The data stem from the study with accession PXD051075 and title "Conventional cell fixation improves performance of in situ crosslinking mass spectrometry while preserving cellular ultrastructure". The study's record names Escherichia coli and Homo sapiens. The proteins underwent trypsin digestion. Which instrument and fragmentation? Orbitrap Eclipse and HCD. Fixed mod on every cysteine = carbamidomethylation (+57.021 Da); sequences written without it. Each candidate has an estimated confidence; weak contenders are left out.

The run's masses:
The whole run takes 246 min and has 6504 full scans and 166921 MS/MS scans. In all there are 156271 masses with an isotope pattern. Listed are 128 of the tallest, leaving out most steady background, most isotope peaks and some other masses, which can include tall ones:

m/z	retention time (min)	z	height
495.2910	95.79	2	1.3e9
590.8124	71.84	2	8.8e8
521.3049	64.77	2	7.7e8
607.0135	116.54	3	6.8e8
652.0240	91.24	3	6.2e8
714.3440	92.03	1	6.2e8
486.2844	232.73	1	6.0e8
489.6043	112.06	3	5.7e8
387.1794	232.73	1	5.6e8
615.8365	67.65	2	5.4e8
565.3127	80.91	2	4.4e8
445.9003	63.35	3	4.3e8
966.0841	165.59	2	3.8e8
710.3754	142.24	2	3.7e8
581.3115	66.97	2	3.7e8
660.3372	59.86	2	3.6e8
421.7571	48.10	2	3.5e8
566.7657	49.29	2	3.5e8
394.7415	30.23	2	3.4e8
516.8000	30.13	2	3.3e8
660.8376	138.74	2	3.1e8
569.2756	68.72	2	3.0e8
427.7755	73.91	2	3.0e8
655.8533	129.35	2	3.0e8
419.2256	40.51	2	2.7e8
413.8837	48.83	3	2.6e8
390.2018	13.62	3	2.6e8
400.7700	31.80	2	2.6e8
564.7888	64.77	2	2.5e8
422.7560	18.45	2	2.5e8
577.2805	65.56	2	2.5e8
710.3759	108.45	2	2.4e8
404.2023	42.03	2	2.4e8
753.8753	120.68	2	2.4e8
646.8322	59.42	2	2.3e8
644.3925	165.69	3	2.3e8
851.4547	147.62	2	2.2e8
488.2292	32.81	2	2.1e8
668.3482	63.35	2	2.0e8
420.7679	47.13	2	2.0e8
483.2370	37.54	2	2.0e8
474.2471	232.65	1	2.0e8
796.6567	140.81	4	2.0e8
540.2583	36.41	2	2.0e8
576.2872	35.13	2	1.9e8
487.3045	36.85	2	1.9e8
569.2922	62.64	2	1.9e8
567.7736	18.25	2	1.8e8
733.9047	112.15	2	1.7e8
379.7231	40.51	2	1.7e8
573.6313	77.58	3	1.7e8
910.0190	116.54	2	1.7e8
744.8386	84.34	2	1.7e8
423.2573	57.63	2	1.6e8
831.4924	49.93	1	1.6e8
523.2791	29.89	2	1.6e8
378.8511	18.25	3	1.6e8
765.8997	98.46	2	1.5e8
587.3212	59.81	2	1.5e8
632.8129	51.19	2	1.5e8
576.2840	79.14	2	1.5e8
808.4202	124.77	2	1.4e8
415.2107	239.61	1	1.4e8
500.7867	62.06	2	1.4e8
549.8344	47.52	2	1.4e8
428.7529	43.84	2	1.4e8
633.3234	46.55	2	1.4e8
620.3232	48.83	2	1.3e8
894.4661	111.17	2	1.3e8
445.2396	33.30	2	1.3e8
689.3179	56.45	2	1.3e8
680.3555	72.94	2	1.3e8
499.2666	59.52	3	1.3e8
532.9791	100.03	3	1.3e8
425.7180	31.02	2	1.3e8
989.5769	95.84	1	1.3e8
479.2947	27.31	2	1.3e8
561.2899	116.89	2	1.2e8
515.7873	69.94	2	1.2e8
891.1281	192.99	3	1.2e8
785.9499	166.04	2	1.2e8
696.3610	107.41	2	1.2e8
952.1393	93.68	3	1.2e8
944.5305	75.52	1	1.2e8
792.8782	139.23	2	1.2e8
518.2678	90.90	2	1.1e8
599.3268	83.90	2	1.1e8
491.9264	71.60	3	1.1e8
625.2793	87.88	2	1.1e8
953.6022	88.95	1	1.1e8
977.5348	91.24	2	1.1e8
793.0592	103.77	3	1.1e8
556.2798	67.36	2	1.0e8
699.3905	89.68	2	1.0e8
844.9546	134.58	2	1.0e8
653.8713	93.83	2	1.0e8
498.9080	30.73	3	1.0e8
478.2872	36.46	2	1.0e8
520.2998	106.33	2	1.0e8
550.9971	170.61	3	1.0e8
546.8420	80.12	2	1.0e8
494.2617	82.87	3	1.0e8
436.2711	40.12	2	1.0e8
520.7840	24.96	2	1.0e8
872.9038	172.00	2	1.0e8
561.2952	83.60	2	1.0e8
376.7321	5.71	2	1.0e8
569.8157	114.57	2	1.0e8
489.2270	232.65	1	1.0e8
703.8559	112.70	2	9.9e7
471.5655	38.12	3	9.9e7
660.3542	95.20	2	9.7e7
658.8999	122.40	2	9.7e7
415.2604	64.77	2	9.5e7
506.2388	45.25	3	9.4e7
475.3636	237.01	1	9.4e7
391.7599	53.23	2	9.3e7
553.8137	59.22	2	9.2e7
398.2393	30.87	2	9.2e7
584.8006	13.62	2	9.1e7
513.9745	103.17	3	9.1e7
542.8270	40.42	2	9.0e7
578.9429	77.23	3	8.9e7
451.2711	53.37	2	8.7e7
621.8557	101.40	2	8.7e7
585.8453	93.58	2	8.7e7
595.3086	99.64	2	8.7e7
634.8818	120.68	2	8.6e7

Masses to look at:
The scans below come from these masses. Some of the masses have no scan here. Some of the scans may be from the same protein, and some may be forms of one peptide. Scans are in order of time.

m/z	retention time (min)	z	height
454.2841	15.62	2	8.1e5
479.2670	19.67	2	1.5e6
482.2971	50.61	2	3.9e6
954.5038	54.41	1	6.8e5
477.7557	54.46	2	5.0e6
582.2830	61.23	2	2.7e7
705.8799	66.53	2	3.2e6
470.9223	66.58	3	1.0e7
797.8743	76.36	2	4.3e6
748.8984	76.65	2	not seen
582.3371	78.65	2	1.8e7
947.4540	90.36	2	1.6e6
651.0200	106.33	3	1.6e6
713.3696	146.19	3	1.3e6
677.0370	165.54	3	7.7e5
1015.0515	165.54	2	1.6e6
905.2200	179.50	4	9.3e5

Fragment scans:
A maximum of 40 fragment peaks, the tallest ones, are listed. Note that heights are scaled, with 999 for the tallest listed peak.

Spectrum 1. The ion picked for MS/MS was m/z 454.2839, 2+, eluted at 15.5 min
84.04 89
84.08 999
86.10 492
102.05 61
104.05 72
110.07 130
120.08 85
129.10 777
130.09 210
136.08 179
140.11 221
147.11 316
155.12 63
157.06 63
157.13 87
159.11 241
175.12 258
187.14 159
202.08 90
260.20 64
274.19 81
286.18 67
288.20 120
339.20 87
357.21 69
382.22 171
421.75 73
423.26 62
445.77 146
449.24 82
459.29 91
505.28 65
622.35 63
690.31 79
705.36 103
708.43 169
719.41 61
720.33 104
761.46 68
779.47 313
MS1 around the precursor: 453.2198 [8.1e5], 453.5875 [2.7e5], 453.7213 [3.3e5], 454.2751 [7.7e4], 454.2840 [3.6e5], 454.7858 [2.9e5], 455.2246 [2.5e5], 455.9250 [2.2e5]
Top candidate: KATK[+56.0262]YLK, probability 0.55
Fragment assignments: immonium K-NH3 = 84.08, immonium L/I = 86.10, y1-H2O = 129.10, y1-NH3 = 130.09, immonium Y = 136.08, y1 = 147.11, y2 = 260.20, ATK[+56.0262]-H2O internal = 339.20, ATK[+56.0262] internal = 357.21, y3 = 423.26, precursor-NH3++ = 445.77, TK[+56.0262]Y internal = 449.24, y5 = 708.43, b6 = 761.46, y6 = 779.47

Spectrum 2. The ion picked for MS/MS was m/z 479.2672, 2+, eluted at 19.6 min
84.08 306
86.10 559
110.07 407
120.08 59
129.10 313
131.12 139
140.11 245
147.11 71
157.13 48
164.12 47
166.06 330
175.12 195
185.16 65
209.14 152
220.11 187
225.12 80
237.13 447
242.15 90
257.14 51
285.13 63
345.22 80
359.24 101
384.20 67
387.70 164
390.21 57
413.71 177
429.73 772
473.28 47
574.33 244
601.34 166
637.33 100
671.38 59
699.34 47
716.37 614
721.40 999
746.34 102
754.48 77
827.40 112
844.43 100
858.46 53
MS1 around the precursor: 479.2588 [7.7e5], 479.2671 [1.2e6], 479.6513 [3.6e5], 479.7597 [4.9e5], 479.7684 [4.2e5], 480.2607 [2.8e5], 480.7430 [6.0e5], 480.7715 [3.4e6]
Top candidate: VHFK[+56.0262]NTR, probability 0.90
Fragment assignments: immonium H = 110.07, immonium F = 120.08, y1 = 175.12, a2 = 209.14, b2 = 237.13, HF-CO internal = 257.14, HF internal = 285.13, b3 = 384.20, y3 = 390.21, y6++ = 429.73, y4 = 574.33, y5 = 721.40, y6 = 858.46

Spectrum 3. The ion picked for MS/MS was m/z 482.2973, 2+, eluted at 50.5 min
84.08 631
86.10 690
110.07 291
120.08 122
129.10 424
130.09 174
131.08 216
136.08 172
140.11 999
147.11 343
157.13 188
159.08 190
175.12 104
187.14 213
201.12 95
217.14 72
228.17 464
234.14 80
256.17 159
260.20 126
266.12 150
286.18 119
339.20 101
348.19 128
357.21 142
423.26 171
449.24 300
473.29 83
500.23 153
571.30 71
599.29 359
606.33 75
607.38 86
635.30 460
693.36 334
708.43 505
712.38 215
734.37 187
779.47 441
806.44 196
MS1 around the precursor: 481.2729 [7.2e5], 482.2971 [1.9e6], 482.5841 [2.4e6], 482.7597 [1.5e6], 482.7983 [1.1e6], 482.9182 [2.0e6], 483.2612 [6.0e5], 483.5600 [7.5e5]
Top candidate: K[+56.0262]ATK[+56.0262]YLK, probability 0.80; [+56.0262]-KATK[+56.0262]YLK, probability 0.10
Localization is not certain.
Fragment assignments for the first candidate: immonium K-NH3 = 84.08, immonium L/I = 86.10, y1-H2O = 129.10, y1-NH3 = 130.09, immonium Y = 136.08, y1 = 147.11, a1 = 157.13, a2 = 228.17, b2 = 256.17, y2 = 260.20, b3-H2O = 339.20, b3 = 357.21, y3 = 423.26, TK[+56.0262]Y internal = 449.24, precursor-H2O++ = 473.29, y4 = 607.38, y5 = 708.43, y6 = 779.47

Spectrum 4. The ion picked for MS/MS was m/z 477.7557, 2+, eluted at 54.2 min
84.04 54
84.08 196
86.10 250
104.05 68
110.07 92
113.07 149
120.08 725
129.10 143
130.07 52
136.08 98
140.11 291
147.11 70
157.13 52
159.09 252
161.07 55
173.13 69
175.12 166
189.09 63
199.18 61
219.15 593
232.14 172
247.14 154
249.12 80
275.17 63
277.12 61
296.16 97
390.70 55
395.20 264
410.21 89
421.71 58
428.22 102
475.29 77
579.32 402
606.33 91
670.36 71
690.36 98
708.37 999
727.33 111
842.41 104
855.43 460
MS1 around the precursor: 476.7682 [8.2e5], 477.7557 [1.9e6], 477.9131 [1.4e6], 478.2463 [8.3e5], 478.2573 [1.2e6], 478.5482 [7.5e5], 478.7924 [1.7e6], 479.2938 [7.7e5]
Top candidate: VFEK[+56.0262]YGR, probability 0.90
Fragment assignments: immonium E-H2O = 84.04, immonium F = 120.08, immonium Y = 136.08, y1 = 175.12, a2 = 219.15, y2 = 232.14, b2 = 247.14, FE-CO internal = 249.12, FE internal = 277.12, b6++ = 390.70, y3 = 395.20, y6++ = 428.22, y4 = 579.32, y5-H2O = 690.36, y5 = 708.37, y6 = 855.43

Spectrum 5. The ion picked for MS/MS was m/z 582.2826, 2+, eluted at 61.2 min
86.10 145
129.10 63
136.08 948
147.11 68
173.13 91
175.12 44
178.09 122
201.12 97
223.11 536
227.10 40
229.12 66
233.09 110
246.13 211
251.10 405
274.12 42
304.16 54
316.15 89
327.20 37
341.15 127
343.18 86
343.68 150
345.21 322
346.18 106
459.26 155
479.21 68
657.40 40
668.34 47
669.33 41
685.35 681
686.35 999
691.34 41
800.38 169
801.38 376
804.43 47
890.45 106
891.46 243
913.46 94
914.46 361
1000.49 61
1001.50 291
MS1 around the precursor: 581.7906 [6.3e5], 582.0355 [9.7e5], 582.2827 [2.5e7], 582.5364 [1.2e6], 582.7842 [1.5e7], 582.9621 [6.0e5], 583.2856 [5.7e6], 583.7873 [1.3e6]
Top candidate: YSLDPENPTK, probability 0.99
Fragment assignments: immonium L/I = 86.10, y1-H2O = 129.10, immonium Y = 136.08, y1 = 147.11, SL-CO internal = 173.13, SL internal = 201.12, a2 = 223.11, PE internal = 227.10, LD internal = 229.12, b2-H2O = 233.09, b2 = 251.10, SLD internal = 316.15, y3-H2O = 327.20, PEN internal = 341.15, y6++ = 343.18, y3 = 345.21, b3-H2O = 346.18, y4 = 459.26, b4 = 479.21, y6 = 685.35, y7 = 800.38, y8 = 913.46, y9 = 1000.49

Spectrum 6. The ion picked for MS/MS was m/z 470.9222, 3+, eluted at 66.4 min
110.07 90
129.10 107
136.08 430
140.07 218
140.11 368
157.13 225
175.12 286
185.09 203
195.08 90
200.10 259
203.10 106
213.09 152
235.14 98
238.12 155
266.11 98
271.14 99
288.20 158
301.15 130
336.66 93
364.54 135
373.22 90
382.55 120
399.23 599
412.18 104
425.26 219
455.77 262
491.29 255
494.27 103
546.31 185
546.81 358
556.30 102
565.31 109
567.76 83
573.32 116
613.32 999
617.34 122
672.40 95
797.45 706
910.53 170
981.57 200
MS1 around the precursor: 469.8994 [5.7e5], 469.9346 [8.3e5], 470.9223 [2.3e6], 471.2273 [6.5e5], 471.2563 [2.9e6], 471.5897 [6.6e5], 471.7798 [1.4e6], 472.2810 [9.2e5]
Top candidate: ETAQAIK[+56.0262]GMHIR, probability 0.90
Fragment assignments: immonium H = 110.07, y1 = 175.12, AQ internal = 200.10, a2 = 203.10, b2-H2O = 213.09, AQA internal = 271.14, y2 = 288.20, TAQ internal = 301.15, y6++ = 399.23, b4-H2O = 412.18, y3 = 425.26, y7++ = 455.77, y8++ = 491.29, y9-NH3++ = 546.81, y4 = 556.30, y5 = 613.32, y6 = 797.45, y7 = 910.53, y8 = 981.57

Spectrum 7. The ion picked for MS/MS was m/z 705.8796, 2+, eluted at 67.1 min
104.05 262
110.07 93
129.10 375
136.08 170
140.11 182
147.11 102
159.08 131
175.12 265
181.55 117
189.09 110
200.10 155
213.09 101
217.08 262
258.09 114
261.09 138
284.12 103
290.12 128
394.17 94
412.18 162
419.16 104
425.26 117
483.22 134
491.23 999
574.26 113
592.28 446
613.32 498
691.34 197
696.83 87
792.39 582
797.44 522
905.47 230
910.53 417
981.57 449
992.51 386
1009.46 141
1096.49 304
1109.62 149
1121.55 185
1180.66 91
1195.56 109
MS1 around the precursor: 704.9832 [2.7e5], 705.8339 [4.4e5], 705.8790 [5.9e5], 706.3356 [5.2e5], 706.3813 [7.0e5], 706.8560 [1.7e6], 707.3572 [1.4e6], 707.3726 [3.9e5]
The same neutral mass as scan 6, in a different charge state. Recurring here: scan 6's y1, y3, y5, y6, y7 and y8.
Top candidate: ETAQAIK[+56.0262]GMHIR, probability 0.90
Fragment assignments: immonium M = 104.05, immonium H = 110.07, y1 = 175.12, b2-H2O = 213.09, b3-H2O = 284.12, b4-H2O = 412.18, y3 = 425.26, b5-H2O = 483.22, y5 = 613.32, y6 = 797.44, y7 = 910.53, y8 = 981.57, y9 = 1109.62, y10 = 1180.66

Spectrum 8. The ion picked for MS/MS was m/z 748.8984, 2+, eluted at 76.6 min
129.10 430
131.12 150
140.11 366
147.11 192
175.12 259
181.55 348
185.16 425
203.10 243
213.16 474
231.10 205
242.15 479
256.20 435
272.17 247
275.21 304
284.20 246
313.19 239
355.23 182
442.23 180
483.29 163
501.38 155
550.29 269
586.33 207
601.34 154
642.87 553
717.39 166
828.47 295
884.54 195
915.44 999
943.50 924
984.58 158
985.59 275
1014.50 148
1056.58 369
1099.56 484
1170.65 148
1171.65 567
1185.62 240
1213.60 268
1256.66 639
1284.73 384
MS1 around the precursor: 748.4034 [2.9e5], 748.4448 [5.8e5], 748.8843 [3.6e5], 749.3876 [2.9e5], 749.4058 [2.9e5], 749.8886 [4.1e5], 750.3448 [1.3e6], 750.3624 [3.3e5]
Top candidate: K[+56.0262]VAQVPLGPECSR, probability 0.35
Fragment assignments: y1 = 175.12, a2 = 256.20, b2 = 284.20, b3 = 355.23, b4 = 483.29, y8 = 915.44, y9 = 1014.50, y11 = 1213.60

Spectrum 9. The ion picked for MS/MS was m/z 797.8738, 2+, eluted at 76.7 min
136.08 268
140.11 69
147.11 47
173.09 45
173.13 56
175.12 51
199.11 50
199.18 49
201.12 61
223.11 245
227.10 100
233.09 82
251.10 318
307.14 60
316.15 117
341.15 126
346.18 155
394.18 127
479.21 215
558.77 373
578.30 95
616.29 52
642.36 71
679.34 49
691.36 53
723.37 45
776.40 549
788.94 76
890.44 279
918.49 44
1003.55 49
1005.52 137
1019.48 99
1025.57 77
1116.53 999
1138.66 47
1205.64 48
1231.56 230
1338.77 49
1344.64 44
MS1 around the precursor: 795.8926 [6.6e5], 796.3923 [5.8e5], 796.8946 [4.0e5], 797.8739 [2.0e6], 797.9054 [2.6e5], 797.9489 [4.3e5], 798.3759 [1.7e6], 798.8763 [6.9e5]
Against scan 5, the neutral mass is about 431.18 Da heavier. Recurring here: that scan's b2, b4 and y1. Moved by the same mass, divided by the ion's charge: that scan's y3 to 776.40 (y6 here), y4 to 890.44 (y7 here), y6 to 1116.53 (y9 here), y6++ to 558.77 (y9++ here), y7 to 1231.56 (y10 here).
Top candidate: YSLDPENPTK[+56.0262]SCK, probability 0.90
Fragment assignments: immonium Y = 136.08, y1 = 147.11, SL-CO internal = 173.13, PT internal = 199.11, SL internal = 201.12, a2 = 223.11, PE internal = 227.10, b2-H2O = 233.09, b2 = 251.10, y2 = 307.14, SLD internal = 316.15, PEN internal = 341.15, b3-H2O = 346.18, y3 = 394.18, b4 = 479.21, y9++ = 558.77, y4 = 578.30, y10++ = 616.29, y5 = 679.34, PENPTK[+56.0262] internal = 723.37, y6 = 776.40, y7 = 890.44, y8 = 1019.48, y9 = 1116.53, y10 = 1231.56, y11 = 1344.64

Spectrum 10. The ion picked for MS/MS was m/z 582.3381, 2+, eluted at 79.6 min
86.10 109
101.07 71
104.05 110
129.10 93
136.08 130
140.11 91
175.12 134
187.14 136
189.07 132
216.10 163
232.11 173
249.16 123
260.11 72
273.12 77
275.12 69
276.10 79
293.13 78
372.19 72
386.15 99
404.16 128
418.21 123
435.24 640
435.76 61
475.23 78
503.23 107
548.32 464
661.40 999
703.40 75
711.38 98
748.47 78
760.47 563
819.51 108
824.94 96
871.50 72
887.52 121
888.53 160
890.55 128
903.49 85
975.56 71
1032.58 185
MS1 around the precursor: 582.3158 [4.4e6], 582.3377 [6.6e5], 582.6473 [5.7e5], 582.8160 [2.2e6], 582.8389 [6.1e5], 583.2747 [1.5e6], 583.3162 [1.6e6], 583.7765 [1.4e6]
Top candidate: YLK[+56.0262]DVTLQK, probability 0.40
Fragment assignments: immonium L/I = 86.10, immonium Q = 101.07, y1-H2O = 129.10, immonium Y = 136.08, a2 = 249.16, y6 = 703.40, b7-H2O = 871.50, y7 = 887.52

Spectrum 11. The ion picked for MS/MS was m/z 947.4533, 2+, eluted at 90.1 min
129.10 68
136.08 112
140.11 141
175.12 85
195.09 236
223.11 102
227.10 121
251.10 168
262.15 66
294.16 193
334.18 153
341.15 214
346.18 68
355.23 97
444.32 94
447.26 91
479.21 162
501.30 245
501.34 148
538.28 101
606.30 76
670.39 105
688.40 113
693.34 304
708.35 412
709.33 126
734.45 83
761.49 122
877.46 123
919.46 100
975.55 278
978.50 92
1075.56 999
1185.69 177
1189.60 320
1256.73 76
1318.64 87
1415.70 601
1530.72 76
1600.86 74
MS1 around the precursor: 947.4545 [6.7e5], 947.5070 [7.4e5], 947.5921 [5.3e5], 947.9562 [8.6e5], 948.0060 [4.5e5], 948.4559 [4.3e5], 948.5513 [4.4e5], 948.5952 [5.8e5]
Against scan 9, this peptide measures about 299.16 Da heavier. Shared peaks include scan 9's b2 and b4. Shifted by that mass: scan 9's y2 to 606.30 (y4 here), y3 to 693.34 (y5 here), y4 to 877.46 (y6 here), y5 to 978.50 (y7 here), y6 to 1075.56 (y8 here).
Top candidate: YSLDPENPTK[+56.0262]SCK[+56.0262]SR, probability 0.90
Fragment assignments: immonium Y = 136.08, y1 = 175.12, a2 = 223.11, PE internal = 227.10, b2 = 251.10, y2 = 262.15, PEN internal = 341.15, b3-H2O = 346.18, b4 = 479.21, y8++ = 538.28, y4 = 606.30, y5 = 693.34, y11++ = 708.35, y6 = 877.46, y7 = 978.50, y8 = 1075.56, y9 = 1189.60, y10 = 1318.64, y11 = 1415.70, y12 = 1530.72

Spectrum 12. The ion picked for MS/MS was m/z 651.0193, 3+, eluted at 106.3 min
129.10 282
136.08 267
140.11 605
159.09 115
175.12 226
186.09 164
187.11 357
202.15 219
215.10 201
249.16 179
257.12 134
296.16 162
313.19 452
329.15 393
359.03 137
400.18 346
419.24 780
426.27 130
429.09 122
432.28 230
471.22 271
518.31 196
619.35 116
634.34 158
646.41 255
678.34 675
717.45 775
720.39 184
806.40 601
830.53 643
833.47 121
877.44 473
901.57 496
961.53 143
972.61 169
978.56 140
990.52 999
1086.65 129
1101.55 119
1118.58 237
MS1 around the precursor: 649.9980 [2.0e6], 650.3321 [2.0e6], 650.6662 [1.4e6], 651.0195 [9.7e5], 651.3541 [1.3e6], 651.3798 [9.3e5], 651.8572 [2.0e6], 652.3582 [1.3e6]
Top candidate: YLKDVTLQK[+56.0262]QCVPFR, probability 0.90
Fragment assignments: immonium Y = 136.08, y1 = 175.12, a2 = 249.16, y3 = 419.24, LQK[+56.0262] internal = 426.27, y4 = 518.31, b5 = 619.35, y5 = 678.34, b6 = 720.39, y6 = 806.40, b7 = 833.47, b8 = 961.53, y7 = 990.52, y8-NH3 = 1101.55, y8 = 1118.58

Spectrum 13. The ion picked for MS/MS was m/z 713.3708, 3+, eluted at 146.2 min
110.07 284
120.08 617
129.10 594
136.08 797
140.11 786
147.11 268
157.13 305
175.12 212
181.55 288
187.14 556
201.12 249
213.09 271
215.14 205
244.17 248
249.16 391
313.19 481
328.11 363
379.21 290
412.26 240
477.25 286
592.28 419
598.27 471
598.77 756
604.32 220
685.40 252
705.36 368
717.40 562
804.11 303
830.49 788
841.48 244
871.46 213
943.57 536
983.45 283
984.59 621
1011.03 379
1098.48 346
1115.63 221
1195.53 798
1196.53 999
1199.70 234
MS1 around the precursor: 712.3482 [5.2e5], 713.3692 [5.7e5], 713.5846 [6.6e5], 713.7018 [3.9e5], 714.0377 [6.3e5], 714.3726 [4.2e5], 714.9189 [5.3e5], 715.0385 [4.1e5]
Top candidate: QLHPQLLLPDDYLDCLGK, probability 0.99
Fragment assignments: immonium H = 110.07, y1-H2O = 129.10, immonium Y = 136.08, y1 = 147.11, PD internal = 213.09, PDD internal = 328.11, b3 = 379.21, y4 = 477.25, y5 = 592.28, y10++ = 598.27, b5 = 604.32, y6 = 705.36, b6 = 717.40, b7 = 830.49, b8 = 943.57, y8 = 983.45, y9 = 1098.48, y10 = 1195.53, y10 iso1 = 1196.53

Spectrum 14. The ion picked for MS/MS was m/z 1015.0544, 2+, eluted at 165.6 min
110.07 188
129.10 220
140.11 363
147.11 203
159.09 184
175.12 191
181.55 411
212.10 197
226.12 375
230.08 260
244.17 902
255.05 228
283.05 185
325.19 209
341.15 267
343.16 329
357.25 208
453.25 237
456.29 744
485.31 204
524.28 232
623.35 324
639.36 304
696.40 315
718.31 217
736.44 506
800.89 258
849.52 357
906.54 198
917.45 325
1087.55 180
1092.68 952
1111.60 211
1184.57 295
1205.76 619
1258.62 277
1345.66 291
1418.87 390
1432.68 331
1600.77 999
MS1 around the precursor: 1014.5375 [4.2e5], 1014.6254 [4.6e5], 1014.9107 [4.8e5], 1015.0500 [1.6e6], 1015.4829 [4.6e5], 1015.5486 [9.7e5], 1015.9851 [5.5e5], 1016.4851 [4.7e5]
Top candidate: WGLAYTLLHNPTLQVFR, probability 0.60; LAELEGREQVARAAAAFAR, probability 0.15
More than one peptide fits the precursor and some of the fragments.
Fragment assignments for the first candidate: immonium H = 110.07, immonium W = 159.09, y1 = 175.12, y9 = 1111.60
Further peaks fit a co-eluting peptide: NDLSPASSGNAVYDFFIGR, 2+, precursor 1015.48. Ions: b2 = 230.08, b3 = 343.16, y5 = 639.36, y7 = 917.45, y11 = 1258.62, y12 = 1345.66, y13 = 1432.68, y15 = 1600.77

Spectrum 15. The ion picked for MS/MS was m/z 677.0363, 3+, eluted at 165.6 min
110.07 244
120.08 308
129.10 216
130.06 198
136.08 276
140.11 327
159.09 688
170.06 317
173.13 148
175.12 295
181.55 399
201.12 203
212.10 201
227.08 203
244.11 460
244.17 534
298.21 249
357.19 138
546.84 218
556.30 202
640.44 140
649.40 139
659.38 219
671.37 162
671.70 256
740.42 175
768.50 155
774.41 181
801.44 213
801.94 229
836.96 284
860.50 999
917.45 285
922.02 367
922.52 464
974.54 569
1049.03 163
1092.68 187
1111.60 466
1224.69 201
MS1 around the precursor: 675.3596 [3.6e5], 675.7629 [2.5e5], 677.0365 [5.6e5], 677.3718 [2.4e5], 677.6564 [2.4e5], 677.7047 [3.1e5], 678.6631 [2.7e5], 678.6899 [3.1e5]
Top candidate: WGLAYTLLHNPTLQVFR, probability 0.99
Fragment assignments: immonium H = 110.07, immonium F = 120.08, immonium Y = 136.08, immonium W = 159.09, y1 = 175.12, NP internal = 212.10, b2 = 244.11, b3 = 357.19, y9++ = 556.30, precursor-NH3+++ = 671.37, precursor-NH3+++ iso1 = 671.70, y13++ = 801.44, y13++ iso1 = 801.94, y14++ = 836.96, y7 = 860.50, y16++ = 922.02, y16++ iso1 = 922.52, y8 = 974.54, y9 = 1111.60, y10 = 1224.69

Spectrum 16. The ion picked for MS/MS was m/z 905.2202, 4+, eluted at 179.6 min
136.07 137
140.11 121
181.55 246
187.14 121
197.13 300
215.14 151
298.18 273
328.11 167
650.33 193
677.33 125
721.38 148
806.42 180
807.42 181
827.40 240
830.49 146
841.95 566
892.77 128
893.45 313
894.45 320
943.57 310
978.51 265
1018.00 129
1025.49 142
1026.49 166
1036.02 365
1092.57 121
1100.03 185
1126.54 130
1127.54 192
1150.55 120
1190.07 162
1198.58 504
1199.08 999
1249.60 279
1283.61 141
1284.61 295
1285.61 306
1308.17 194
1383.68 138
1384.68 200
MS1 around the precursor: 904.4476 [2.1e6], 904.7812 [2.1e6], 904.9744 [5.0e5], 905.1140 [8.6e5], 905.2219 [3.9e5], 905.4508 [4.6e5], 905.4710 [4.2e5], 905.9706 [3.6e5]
Top candidate: QLHPQLLLPDDYLDCLGK[+56.0262]QAEALRPFGEAPR selected as M+1, probability 0.40
Fragment assignments: immonium Y = 136.07, PDD internal = 328.11, y13++ = 721.38, b7 = 830.49, y15++ = 841.95, b8 = 943.57, y17++ = 978.51, y18++ = 1036.02, y19++ = 1092.57

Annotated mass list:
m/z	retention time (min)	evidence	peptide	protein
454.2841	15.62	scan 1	KATK[+56.0262]YLK (uncertain)	RPL17, if the peptide is right
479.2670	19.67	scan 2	VHFK[+56.0262]NTR	RPL17
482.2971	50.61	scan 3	K[+56.0262]ATK[+56.0262]YLK (site uncertain)	RPL17
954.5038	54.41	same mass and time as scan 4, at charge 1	VFEK[+56.0262]YGR	SRSF2 (or a close relative)
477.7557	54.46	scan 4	VFEK[+56.0262]YGR	SRSF2 (or a close relative)
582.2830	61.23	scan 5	YSLDPENPTK	RPL17
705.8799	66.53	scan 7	ETAQAIK[+56.0262]GMHIR	RPL17
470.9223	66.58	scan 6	ETAQAIK[+56.0262]GMHIR	RPL17
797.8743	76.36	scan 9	YSLDPENPTK[+56.0262]SCK	RPL17
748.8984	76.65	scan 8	K[+56.0262]VAQVPLGPECSR (only a guess)	GPC1, if the peptide is right
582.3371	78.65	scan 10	YLK[+56.0262]DVTLQK (only a guess)	RPL17, if the peptide is right
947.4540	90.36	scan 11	YSLDPENPTK[+56.0262]SCK[+56.0262]SR	RPL17
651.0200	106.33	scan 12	YLKDVTLQK[+56.0262]QCVPFR	RPL17
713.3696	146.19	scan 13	QLHPQLLLPDDYLDCLGK	GPC1
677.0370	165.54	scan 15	WGLAYTLLHNPTLQVFR	STRA6
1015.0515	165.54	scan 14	WGLAYTLLHNPTLQVFR (uncertain)	STRA6, if the peptide is right
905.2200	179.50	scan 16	QLHPQLLLPDDYLDCLGK[+56.0262]QAEALRPFGEAPR selected as M+1 (only a guess)	GPC1, if the peptide is right

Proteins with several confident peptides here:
- Scans 2, 3, 5, 6, 7, 9, 11 and 12: 7 peptides of Large ribosomal subunit protein uL22 (RPL17, P18621). These scans cover residues 4-18 and 24-61 of its 184 residues. Scans 1 and 10 may belong here too.